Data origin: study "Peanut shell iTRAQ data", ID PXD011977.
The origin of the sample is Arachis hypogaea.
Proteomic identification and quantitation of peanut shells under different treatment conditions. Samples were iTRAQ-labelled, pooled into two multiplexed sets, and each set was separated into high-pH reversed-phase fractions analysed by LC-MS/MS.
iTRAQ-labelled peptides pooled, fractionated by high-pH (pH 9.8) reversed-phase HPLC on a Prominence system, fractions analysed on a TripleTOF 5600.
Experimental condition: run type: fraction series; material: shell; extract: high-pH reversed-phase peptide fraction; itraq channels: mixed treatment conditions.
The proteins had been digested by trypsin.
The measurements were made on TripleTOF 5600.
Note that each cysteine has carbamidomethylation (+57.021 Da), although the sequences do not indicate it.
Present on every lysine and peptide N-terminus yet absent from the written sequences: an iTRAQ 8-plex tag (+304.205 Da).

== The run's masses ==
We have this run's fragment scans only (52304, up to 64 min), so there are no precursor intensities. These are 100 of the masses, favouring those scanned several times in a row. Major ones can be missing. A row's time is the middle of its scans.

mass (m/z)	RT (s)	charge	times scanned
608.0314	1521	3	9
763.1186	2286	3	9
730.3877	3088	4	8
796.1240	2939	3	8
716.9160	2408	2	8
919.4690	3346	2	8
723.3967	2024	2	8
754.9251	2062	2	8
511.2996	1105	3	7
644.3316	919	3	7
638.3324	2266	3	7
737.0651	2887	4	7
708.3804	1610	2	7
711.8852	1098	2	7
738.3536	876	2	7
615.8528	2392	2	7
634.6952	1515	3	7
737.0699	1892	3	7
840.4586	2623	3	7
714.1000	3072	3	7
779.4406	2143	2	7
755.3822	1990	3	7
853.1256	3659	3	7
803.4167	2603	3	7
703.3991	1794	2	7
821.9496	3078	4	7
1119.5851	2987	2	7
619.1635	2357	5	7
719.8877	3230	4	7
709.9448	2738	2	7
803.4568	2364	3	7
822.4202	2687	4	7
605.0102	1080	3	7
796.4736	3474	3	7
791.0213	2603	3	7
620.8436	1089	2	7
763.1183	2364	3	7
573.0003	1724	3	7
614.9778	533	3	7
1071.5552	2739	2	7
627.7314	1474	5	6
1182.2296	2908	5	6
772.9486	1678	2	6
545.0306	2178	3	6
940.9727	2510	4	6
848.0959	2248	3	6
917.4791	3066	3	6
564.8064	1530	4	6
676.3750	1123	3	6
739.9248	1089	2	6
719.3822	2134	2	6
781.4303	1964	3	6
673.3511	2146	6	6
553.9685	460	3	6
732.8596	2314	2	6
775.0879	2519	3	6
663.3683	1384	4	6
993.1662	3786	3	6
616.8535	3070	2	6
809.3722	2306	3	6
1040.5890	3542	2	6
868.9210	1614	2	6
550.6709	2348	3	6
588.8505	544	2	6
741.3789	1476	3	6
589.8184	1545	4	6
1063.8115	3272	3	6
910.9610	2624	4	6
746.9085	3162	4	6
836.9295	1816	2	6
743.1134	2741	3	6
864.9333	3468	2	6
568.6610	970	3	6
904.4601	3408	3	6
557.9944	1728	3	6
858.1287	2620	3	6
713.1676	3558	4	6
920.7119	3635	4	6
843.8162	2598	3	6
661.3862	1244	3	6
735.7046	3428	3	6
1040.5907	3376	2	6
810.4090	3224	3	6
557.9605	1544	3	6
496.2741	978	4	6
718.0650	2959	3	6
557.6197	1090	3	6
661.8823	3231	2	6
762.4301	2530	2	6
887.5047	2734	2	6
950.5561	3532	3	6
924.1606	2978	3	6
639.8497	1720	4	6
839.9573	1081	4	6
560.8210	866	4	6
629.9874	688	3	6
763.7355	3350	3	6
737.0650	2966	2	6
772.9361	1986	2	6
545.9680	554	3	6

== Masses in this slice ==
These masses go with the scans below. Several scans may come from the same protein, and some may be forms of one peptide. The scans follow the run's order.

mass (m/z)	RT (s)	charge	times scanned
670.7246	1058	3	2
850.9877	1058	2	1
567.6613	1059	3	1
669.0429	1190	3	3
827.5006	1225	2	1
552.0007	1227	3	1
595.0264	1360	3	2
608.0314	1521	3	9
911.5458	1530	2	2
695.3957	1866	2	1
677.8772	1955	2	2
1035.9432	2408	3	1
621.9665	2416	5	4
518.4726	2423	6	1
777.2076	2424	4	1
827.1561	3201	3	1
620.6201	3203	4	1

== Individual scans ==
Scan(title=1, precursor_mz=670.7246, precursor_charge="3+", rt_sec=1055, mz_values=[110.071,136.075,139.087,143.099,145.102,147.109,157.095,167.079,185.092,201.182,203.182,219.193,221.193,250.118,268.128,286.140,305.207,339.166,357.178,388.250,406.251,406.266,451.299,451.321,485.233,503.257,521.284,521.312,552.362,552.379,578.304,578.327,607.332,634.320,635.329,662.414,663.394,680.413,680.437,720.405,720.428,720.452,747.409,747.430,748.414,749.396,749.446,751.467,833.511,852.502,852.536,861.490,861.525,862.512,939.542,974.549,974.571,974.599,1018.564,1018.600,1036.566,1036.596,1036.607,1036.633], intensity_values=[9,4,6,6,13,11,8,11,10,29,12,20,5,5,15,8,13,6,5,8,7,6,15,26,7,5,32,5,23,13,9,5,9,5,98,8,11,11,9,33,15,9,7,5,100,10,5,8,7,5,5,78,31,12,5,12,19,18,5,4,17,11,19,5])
Leading candidate: TDGGILLPSTAQTK, high
Identified fragments: PS-CO internal = 157.095; PS-H2O internal = 167.079; PS internal = 185.092; PST-H2O internal = 268.128; PST internal = 286.140; PSTA internal = 357.178; b1 = 406.266; y1 = 451.321; PSTAQ internal = 485.233; b2 = 521.284; y2 = 552.362; b3 = 578.304; a4 = 607.332; b4 = 635.329; y3-H2O = 662.414; y3-NH3 = 663.394; y3 = 680.413; b5 = 748.414; y4 = 751.467; y5 = 852.502; b6 = 861.490; y6 = 939.542; b7 = 974.571; y7-H2O = 1018.600; y7 = 1036.596

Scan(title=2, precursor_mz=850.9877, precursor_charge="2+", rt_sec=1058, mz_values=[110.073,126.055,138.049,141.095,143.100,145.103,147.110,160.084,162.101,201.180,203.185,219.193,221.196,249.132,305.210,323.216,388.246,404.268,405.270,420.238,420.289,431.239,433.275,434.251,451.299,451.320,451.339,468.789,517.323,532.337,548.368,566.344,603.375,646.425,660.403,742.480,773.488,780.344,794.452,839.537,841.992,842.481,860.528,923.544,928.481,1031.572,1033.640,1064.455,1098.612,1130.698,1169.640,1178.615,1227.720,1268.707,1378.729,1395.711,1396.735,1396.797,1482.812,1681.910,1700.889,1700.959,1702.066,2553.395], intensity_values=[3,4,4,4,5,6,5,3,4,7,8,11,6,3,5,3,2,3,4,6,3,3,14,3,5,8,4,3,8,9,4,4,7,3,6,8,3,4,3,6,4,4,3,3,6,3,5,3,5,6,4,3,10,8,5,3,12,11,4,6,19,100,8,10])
Leading candidate: QVAGLSFQDK, high
Identified fragments: a1 = 405.270; b1 = 433.275; y1 = 451.320; b2 = 532.337; y2 = 566.344; b3 = 603.375; b4 = 660.403; b5 = 773.488; parent-H2O 2+ = 841.992; parent-NH3 2+ = 842.481; b6 = 860.528; y7 = 1098.612; y8 = 1169.640; y9 = 1268.707

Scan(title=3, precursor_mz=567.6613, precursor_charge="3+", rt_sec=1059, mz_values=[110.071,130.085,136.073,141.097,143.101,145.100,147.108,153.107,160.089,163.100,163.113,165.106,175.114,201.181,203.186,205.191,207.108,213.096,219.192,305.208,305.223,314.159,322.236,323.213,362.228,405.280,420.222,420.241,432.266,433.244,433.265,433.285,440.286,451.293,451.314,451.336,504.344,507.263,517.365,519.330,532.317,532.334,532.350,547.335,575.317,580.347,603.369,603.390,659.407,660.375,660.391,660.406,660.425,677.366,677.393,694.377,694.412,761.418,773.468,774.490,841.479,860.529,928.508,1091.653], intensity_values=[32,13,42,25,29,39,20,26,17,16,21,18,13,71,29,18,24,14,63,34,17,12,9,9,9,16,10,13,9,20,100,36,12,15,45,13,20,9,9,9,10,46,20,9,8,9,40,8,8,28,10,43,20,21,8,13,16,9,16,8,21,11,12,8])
Same neutral mass as scan 2, at another charge and at about the same time. The peaks in common include that scan's b1, b2, b3, b4, b6 and y1.
Leading candidate: QVAGLSFQDK, high
Identified fragments: tag ion = 305.208; a1 = 405.280; b1 = 433.265; y1 = 451.314; a2 = 504.344; b2 = 532.334; b3 = 603.369; b4 = 660.391; y3-NH3 = 677.366; y3 = 694.412; b5 = 773.468; y4 = 841.479; b6 = 860.529; y5 = 928.508

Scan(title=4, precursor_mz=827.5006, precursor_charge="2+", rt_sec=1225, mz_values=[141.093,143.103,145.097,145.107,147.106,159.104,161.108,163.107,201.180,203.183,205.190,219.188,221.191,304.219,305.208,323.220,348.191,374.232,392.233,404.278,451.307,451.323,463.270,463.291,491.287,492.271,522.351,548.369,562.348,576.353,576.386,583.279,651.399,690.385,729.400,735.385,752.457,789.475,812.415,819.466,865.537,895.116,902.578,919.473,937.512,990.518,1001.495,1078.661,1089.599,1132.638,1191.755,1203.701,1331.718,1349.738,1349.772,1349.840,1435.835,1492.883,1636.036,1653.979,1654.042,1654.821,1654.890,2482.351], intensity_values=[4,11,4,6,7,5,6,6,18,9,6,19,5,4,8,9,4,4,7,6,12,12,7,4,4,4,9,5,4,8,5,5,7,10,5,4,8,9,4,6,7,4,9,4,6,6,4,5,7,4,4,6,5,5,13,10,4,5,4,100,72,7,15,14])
Leading candidate: SAINVLTEAK, fairly high
Identified fragments: y1 = 451.323; b2 = 463.291; y2 = 522.351; a3 = 548.369; y3 = 651.399; y4 = 752.457; b5 = 789.475; y5 = 865.537; b6 = 902.578; y7 = 1078.661; b8 = 1132.638; y8 = 1191.755; b9 = 1203.701

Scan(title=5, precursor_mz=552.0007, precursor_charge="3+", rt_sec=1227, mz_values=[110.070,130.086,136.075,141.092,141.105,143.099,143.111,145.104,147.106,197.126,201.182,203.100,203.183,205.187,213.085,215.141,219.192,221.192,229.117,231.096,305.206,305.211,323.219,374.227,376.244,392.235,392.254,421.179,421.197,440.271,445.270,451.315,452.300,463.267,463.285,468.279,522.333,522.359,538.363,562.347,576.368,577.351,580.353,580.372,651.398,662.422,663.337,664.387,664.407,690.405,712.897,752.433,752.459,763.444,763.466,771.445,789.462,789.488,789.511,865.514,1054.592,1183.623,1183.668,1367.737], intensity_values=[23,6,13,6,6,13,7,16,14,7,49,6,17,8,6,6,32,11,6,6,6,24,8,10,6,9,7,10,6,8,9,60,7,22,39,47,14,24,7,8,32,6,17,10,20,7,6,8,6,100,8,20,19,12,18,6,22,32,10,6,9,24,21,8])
Same neutral mass as scan 4, in a different charge state and at about the same time. Recurring here: that scan's b2, b5, y1, y2 and y3.
Leading candidate: SAINVLTEAK, high
Identified fragments: tag ion = 305.211; b2-H2O = 445.270; y1 = 451.315; b2 = 463.285; y2 = 522.359; b3 = 576.368; y3 = 651.398; b4 = 690.405; y4 = 752.433; b5 = 789.488; y5 = 865.514

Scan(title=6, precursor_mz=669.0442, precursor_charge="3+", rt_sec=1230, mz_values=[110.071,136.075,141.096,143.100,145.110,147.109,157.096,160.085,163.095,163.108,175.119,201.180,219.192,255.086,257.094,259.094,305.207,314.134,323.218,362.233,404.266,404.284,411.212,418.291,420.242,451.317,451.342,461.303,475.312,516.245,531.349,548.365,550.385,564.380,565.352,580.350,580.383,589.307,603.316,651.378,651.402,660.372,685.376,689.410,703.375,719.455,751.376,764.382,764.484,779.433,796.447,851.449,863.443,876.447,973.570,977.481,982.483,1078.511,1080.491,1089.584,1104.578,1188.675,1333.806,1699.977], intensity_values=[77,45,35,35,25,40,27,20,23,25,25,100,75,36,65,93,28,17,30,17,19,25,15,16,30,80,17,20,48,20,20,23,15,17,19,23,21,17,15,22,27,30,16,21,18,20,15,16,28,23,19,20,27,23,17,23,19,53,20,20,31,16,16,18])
Leading candidate: VAVN(deam)GINMHIAEK, fairly high
Identified fragments: imm H = 110.071; b1 = 404.284; y1 = 451.317; b2 = 475.312; y2 = 580.350; y3 = 651.402; b4 = 689.410; y4 = 764.484; b7 = 973.570

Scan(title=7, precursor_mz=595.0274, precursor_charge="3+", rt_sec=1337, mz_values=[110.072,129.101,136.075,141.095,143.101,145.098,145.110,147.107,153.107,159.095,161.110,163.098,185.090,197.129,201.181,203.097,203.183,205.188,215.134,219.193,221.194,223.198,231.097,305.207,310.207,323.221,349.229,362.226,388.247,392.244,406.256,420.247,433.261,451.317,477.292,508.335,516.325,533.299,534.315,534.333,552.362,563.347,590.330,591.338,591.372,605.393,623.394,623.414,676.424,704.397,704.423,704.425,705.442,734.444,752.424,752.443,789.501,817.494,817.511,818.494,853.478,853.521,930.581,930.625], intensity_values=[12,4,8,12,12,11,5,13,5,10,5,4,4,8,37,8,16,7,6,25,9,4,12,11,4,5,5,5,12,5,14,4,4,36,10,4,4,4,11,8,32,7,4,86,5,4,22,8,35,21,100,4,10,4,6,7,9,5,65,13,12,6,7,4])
Leading candidate: TAGGLLLTEATK, high
Identified fragments: b1 = 406.256; y1 = 451.317; b2 = 477.292; b3 = 534.315; y2 = 552.362; b4 = 591.338; y3-H2O = 605.393; y3 = 623.394; a5 = 676.424; b5 = 704.425; y4-H2O = 734.444; y4 = 752.443; b6 = 817.511; y5 = 853.478; b7 = 930.581

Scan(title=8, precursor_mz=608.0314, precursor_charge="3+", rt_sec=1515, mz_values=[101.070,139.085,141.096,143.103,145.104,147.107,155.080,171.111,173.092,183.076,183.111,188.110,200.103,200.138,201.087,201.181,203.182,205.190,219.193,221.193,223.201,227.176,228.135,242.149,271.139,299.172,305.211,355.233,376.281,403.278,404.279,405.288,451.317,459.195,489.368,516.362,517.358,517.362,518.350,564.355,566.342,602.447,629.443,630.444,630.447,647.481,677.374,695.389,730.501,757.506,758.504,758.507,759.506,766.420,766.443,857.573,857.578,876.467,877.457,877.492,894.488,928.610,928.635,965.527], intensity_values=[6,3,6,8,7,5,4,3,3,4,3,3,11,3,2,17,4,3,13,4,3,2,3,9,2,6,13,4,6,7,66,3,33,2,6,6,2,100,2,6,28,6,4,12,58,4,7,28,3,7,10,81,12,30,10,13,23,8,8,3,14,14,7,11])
Leading candidate: VLIQVAQAEDK, high
Identified fragments: imm Q = 101.070; VA internal = 171.111; AE-CO internal = 173.092; AE-H2O internal = 183.076; AQ internal = 200.103; QV-CO internal = 200.138; AE internal = 201.087; LI internal = 227.176; QV internal = 228.135; IQ internal = 242.149; AQA internal = 271.139; QVA internal = 299.172; tag ion = 305.211; LIQ internal = 355.233; a1 = 376.281; b1 = 404.279; y1 = 451.317; a2 = 489.368; b2 = 517.362; y2 = 566.342; a3 = 602.447; b3 = 630.447; y3-H2O = 677.374; y3 = 695.389; b4 = 758.507; b4 isotope = 759.506; y4 = 766.420; b5 = 857.578; y5-H2O = 876.467; y5-NH3 = 877.457; y5 = 894.488; b6 = 928.610; y6 = 965.527

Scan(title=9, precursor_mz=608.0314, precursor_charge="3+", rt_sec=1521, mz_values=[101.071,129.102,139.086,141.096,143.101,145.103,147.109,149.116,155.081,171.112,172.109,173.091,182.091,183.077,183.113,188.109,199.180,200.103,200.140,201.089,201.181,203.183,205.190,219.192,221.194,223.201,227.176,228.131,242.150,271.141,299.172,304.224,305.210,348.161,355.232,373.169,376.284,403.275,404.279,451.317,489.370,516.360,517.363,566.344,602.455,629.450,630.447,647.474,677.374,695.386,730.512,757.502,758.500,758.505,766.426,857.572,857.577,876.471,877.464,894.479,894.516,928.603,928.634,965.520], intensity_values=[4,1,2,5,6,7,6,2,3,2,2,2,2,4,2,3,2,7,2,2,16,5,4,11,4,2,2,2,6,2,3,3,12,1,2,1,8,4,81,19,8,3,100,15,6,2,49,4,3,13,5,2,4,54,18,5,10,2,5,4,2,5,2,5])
The same precursor as scan 8 and at about the same time. The peaks in common include that scan's b5, b6, y1, y2, y3, y4, y5 and y6.
Leading candidate: VLIQVAQAEDK, high
Identified fragments: imm Q = 101.071; VA internal = 171.112; AQ-CO internal = 172.109; LI-CO internal = 199.180; AQ internal = 200.103; QV-CO internal = 200.140; LI internal = 227.176; QV internal = 228.131; IQ internal = 242.150; AQA internal = 271.141; QVA internal = 299.172; tag ion = 305.210; LIQ internal = 355.232; a1 = 376.284; b1 = 404.279; y1 = 451.317; a2 = 489.370; b2 = 517.363; y2 = 566.344; a3 = 602.455; b3 = 630.447; y3-H2O = 677.374; y3 = 695.386; a4 = 730.512; b4 = 758.505; y4 = 766.426; b5 = 857.577; y5-H2O = 876.471; y5-NH3 = 877.464; y5 = 894.479; b6 = 928.603; y6 = 965.520

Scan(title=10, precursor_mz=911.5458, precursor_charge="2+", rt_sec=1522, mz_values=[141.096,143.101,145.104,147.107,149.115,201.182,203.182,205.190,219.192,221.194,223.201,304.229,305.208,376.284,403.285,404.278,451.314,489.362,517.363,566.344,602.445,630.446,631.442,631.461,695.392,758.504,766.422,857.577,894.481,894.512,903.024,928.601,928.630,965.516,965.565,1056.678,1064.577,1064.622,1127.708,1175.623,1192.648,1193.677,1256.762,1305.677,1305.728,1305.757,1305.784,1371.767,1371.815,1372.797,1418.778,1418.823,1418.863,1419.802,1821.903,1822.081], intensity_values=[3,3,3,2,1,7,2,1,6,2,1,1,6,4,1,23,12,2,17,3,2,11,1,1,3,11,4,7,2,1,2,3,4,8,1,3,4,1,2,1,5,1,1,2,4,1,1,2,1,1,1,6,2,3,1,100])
Same neutral mass as scan 8, at another charge and at about the same time. The peaks in common include scan 8's b5, b6, y1, y2, y3, y4, y5 and y6.
Leading candidate: VLIQVAQAEDK, high
Identified fragments: a1 = 376.284; b1 = 404.278; y1 = 451.314; a2 = 489.362; b2 = 517.363; y2 = 566.344; a3 = 602.445; b3 = 630.446; y3 = 695.392; b4 = 758.504; y4 = 766.422; b5 = 857.577; y5 = 894.481; parent-NH3 2+ = 903.024; b6 = 928.601; y6 = 965.516; b7 = 1056.678; y7 = 1064.577; b8 = 1127.708; y8-NH3 = 1175.623; y8 = 1192.648; b9 = 1256.762; y9 = 1305.728; b10 = 1371.767; y10 = 1418.823; parent = 1822.081

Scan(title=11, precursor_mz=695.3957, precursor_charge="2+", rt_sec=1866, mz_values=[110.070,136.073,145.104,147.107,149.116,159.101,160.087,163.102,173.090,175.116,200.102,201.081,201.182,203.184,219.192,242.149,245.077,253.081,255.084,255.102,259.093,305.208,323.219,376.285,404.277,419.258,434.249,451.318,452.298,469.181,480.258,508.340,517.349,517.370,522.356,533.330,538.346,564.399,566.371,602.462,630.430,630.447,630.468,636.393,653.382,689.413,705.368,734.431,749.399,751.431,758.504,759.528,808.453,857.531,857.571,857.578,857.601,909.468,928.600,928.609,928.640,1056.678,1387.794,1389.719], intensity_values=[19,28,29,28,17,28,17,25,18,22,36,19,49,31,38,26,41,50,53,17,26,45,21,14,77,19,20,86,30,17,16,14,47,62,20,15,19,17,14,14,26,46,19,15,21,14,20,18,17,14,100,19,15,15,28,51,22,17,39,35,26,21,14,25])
Relative to scan 8, this peptide measures about 432.30 Da lighter. Shared peaks include scan 8's b1, b2, b3, b4, b5 and b6.
Leading candidate: VLIQVAQAED, high
Identified fragments: y2-H2O = 245.077; a1 = 376.285; b1 = 404.277; b2 = 517.370; a3 = 602.462; b3 = 630.447; b4 = 758.504; b5 = 857.578; b6 = 928.609; b7 = 1056.678

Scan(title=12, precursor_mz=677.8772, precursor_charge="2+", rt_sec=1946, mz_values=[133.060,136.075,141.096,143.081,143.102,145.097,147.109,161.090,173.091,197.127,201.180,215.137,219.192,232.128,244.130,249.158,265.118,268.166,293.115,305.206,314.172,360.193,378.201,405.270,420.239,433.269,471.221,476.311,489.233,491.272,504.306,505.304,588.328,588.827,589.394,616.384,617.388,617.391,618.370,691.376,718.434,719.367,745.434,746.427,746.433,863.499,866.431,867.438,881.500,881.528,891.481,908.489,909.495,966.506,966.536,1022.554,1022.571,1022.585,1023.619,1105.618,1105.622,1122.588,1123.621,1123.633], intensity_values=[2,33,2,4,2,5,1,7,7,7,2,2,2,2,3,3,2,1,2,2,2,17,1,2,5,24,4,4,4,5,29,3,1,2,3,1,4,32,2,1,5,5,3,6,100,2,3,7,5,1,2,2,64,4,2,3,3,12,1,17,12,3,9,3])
Leading candidate: QAIEYITAAA, high
Identified fragments: imm Y = 136.075; y2-H2O = 143.081; TA-CO internal = 145.097; y2 = 161.090; TA internal = 173.091; IT-H2O internal = 197.127; IT internal = 215.137; y3 = 232.128; TAA internal = 244.130; AIE internal = 314.172; YIT-H2O internal = 360.193; YIT internal = 378.201; a1 = 405.270; b1 = 433.269; a2 = 476.311; b2 = 504.306; a3 = 589.394; b3 = 617.391; a4 = 718.434; b4 = 746.433; a5 = 881.500; b5-H2O = 891.481; b5 = 909.495; b6 = 1022.585; b7-H2O = 1105.618; b7 = 1123.633

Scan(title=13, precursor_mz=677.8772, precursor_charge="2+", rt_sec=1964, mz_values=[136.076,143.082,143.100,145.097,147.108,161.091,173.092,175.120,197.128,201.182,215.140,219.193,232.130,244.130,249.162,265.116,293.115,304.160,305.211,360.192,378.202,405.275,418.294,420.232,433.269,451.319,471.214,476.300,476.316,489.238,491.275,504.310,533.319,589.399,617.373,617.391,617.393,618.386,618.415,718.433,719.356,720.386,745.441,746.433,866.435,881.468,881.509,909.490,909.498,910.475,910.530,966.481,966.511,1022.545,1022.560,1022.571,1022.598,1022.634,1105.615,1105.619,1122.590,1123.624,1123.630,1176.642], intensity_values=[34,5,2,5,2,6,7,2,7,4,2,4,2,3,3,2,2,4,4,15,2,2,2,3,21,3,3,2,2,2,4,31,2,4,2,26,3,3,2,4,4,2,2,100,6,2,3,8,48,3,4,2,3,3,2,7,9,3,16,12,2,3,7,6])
Same precursor as scan 12 and at about the same time. The peaks in common include that scan's b2, b3, b4, b5, b6, b7, y2 and y3.
Leading candidate: QAIEYITAAA, high
Identified fragments: imm Y = 136.076; y2-H2O = 143.082; TA-CO internal = 145.097; y2 = 161.091; TA internal = 173.092; IT-H2O internal = 197.128; IT internal = 215.140; y3 = 232.130; TAA internal = 244.130; EY-CO internal = 265.116; EY internal = 293.115; tag ion = 305.211; YIT-H2O internal = 360.192; YIT internal = 378.202; a1 = 405.275; b1 = 433.269; a2 = 476.316; b2 = 504.310; a3 = 589.399; b3 = 617.393; b4 = 746.433; a5 = 881.509; b5 = 909.498; b6 = 1022.571; b7-H2O = 1105.619; b7 = 1123.630; b8-H2O = 1176.642

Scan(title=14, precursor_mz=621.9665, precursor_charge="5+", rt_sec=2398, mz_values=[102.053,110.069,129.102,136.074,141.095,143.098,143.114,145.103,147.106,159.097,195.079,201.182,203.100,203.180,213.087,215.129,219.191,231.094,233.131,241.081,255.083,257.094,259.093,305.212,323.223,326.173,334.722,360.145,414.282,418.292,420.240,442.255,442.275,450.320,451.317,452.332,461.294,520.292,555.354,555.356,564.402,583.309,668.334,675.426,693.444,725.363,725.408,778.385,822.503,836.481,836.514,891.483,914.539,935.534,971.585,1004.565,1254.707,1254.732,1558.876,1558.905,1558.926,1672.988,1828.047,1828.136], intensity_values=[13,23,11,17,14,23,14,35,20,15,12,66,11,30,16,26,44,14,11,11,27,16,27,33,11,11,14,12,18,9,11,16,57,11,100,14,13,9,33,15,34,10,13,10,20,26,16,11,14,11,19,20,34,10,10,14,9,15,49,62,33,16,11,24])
Leading candidate: HLILKDDDIVGILETEEIK, high
Identified fragments: imm H = 110.069; tag ion = 305.212; b3 2+ = 334.722; a1 = 414.282; b1 = 442.275; y1 = 451.317; b2 = 555.356; y2 = 564.402; y3-H2O = 675.426; y3 = 693.444; KDDD internal = 778.385; y4 = 822.503; b9 2+ = 836.514; b11 2+ = 914.539; b8 = 1558.905; b11 = 1828.047

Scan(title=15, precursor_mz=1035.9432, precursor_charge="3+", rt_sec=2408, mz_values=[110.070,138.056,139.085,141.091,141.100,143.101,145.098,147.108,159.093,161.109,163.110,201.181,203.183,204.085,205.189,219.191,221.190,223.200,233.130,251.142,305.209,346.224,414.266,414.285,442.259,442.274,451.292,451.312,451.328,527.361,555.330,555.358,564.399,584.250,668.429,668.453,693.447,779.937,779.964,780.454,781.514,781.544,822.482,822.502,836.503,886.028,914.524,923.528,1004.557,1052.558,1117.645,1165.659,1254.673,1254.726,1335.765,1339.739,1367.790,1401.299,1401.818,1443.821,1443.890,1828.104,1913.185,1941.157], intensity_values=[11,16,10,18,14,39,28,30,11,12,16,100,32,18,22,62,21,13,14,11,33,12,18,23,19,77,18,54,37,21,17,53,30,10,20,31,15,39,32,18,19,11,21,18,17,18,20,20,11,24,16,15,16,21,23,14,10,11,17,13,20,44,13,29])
Same neutral mass as scan 14, at another charge and at about the same time. Recurring here: that scan's b1, b2, b9 2+, y1, y2 and y3.
Leading candidate: HLILKDDDIVGILETEEIK, high
Identified fragments: imm H = 110.070; tag ion = 305.209; a1 = 414.285; b1 = 442.274; y1 = 451.312; a2 = 527.361; b2 = 555.358; y2 = 564.399; b3 = 668.429; y3 = 693.447; b8 2+ = 779.964; b4 = 781.514; y4 = 822.482; b9 2+ = 836.503; b10 2+ = 886.028; y5 = 923.528; y6 = 1052.558; y7 = 1165.659; y9 = 1335.765; b7 = 1443.890; b11 = 1828.104; b12 = 1941.157

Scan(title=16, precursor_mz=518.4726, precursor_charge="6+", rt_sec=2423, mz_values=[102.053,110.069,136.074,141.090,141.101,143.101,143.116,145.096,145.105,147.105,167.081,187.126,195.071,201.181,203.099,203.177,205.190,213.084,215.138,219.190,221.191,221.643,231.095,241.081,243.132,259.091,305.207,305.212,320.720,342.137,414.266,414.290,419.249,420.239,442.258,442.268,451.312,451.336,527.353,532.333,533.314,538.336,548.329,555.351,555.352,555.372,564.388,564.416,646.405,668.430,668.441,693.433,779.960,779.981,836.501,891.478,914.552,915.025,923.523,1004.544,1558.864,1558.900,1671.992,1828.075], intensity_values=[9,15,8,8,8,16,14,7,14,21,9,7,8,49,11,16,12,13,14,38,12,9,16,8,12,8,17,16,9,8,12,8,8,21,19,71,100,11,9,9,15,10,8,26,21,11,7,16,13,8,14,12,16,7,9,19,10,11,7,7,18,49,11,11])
Same neutral mass as scan 14, in a different charge state and at about the same time. Recurring here: scan 14's b1, b2, b8, b9 2+, b11, b11 2+, y1 and y3.
Leading candidate: HLILKDDDIVGILETEEIK, high
Identified fragments: imm E = 102.053; imm H = 110.069; b1 2+ = 221.643; tag ion = 305.212; b1 = 442.268; y1 = 451.312; a2 = 527.353; b2 = 555.352; b3 = 668.441; y3 = 693.433; b8 2+ = 779.960; b9 2+ = 836.501; b11 2+ = 914.552; y5 = 923.523; b8 = 1558.900; b9 = 1671.992; b11 = 1828.075

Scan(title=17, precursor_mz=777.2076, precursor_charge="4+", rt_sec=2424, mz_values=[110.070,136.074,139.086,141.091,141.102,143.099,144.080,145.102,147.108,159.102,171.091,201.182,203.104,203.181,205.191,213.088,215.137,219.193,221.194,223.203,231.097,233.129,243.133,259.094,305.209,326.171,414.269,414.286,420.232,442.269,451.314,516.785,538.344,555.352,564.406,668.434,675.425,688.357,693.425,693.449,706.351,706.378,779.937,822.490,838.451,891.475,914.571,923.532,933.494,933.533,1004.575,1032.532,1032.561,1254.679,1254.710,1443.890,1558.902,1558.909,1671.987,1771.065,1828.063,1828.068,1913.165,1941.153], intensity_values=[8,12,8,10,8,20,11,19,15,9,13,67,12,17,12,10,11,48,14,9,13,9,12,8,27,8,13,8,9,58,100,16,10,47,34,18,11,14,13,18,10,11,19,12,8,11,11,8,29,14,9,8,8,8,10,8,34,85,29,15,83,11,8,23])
Same neutral mass as scan 14, at another charge and at about the same time. Shared peaks include scan 14's b1, b2, b8, b11, y1, y2, y3 and y4.
Leading candidate: HLILKDDDIVGILETEEIK, high
Identified fragments: imm H = 110.070; tag ion = 305.209; a1 = 414.269; b1 = 442.269; y1 = 451.314; b2 = 555.352; y2 = 564.406; b3 = 668.434; y3-H2O = 675.425; y3 = 693.449; y4 = 822.490; y5 = 923.532; b7 = 1443.890; b8 = 1558.902; b9 = 1671.987; b10 = 1771.065; b11 = 1828.068; a12 = 1913.165; b12 = 1941.153

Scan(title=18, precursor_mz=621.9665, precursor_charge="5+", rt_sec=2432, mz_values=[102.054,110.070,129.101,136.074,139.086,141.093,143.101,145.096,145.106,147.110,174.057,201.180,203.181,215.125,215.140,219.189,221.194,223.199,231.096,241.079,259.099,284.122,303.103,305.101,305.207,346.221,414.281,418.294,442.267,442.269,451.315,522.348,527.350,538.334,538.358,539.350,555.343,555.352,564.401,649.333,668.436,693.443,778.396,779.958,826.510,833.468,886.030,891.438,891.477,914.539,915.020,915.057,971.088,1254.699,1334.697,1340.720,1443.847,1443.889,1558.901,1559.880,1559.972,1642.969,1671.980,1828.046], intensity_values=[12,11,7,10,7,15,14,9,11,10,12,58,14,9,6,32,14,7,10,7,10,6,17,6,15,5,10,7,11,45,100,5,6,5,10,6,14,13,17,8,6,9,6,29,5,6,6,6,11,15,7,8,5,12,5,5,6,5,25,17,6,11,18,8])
The same precursor as scan 14. Recurring here: scan 14's b1, b2, b8, b11 2+, y1, y2 and y3.
Leading candidate: HLILKDDDIVGILETEEIK, high
Identified fragments: imm E = 102.054; imm H = 110.070; a1 = 414.281; b1 = 442.269; y1 = 451.315; b2 = 555.352; y2 = 564.401; b3 = 668.436; y3 = 693.443; b8 2+ = 779.958; b10 2+ = 886.030; b11 2+ = 914.539; b12 2+ = 971.088; b7 = 1443.889; b8 = 1558.901; b9 = 1671.980

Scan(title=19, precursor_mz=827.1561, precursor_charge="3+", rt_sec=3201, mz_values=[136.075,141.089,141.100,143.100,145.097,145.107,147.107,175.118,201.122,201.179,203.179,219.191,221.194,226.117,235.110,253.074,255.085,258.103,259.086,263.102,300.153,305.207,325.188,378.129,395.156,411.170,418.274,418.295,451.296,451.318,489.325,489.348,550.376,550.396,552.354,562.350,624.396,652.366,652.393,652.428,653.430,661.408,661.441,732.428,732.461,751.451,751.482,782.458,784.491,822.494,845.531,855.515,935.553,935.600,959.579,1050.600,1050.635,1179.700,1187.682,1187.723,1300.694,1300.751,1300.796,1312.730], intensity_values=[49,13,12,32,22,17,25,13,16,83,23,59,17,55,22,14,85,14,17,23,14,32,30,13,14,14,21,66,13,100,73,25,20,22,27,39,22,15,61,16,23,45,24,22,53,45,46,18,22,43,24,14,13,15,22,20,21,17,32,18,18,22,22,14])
Leading candidate: SGLVALNLDLPQVASFVK, high
Identified fragments: PQV internal = 325.188; y1 = 451.318; y2 = 550.396; b3 = 562.350; b4 = 661.408; b5 = 732.461; y4 = 784.491; b6 = 845.531; y5 = 855.515; b7 = 959.579; y8 = 1179.700; b9 = 1187.682; b10 = 1300.796

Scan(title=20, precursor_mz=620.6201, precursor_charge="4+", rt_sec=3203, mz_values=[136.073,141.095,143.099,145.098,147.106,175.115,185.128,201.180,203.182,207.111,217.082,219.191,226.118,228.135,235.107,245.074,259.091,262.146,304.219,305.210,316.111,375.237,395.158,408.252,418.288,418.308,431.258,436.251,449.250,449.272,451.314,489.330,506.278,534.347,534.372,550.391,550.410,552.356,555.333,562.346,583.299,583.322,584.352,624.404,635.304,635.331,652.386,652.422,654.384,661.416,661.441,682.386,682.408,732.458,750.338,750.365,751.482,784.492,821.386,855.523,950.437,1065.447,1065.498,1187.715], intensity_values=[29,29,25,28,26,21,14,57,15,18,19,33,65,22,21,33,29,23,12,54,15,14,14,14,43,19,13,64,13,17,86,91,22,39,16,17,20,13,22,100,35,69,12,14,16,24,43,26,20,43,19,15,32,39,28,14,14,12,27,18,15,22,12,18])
The same neutral mass as scan 19, in a different charge state and at about the same time. The peaks in common include scan 19's b3, b4, b5, y1, y2, y4 and y5.
Leading candidate: SGLVALNLDLPQVASFVK, high
Identified fragments: b2-H2O = 431.258; b2 = 449.272; y1 = 451.314; a3 = 534.347; y2 = 550.391; b3 = 562.346; b4 = 661.416; b5 = 732.458; y4 = 784.492; y5 = 855.523; b9 = 1187.715

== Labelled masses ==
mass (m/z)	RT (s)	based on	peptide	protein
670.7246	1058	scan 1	TDGGILLPSTAQTK	20 kDa chaperonin, chloroplastic (A0A445DND4)
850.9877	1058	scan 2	QVAGLSFQDK	BRO1 domain-containing protein (A0A445BEV0)
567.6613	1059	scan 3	QVAGLSFQDK	BRO1 domain-containing protein (A0A445BEV0)
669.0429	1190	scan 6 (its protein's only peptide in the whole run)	VAVN(deam)GINMHIAEK	soluble epoxide hydrolase (A0A445CND5) (rests on one peptide)
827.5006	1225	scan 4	SAINVLTEAK	BRO1 domain-containing protein (A0A445BEV0)
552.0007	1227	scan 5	SAINVLTEAK	BRO1 domain-containing protein (A0A445BEV0)
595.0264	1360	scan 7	TAGGLLLTEATK	20 kDa chaperonin, chloroplastic (A0A445DND4)
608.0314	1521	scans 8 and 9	VLIQVAQAEDK	20 kDa chaperonin, chloroplastic (A0A445DND4)
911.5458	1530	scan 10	VLIQVAQAEDK	20 kDa chaperonin, chloroplastic (A0A445DND4)
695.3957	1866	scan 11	VLIQVAQAED	20 kDa chaperonin, chloroplastic (A0A445DND4)
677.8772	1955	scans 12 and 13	QAIEYITAAA	ATP citrate synthase (A0A445D8E6)
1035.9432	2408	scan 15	HLILKDDDIVGILETEEIK	20 kDa chaperonin, chloroplastic (A0A445DND4)
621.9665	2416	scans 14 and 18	HLILKDDDIVGILETEEIK	20 kDa chaperonin, chloroplastic (A0A445DND4)
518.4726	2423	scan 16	HLILKDDDIVGILETEEIK	20 kDa chaperonin, chloroplastic (A0A445DND4)
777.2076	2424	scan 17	HLILKDDDIVGILETEEIK	20 kDa chaperonin, chloroplastic (A0A445DND4)
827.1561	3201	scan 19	SGLVALNLDLPQVASFVK	a variant or close relative of ATP citrate synthase (A0A445D8E6)
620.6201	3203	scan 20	SGLVALNLDLPQVASFVK	a variant or close relative of ATP citrate synthase (A0A445D8E6)

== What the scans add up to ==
- Scans 1, 7, 8, 9, 10, 11, 14, 15, 16, 17 and 18: 5 peptides of 20 kDa chaperonin, chloroplastic (Ahy_A03g010753, A0A445DND4). These scans cover residues 1019-1032, 1079-1097 and 1106-1128 of its 1192 residues.
- Scans 2, 3, 4 and 5: 2 peptides of BRO1 domain-containing protein (Ahy_A09g042126, A0A445BEV0). These scans cover residues 291-300 and 765-774 of its 905 residues.
- Scans 12, 13, 19 and 20: 2 peptides of ATP citrate synthase (Ahy_A05g025243, A0A445D8E6) or of its close relatives.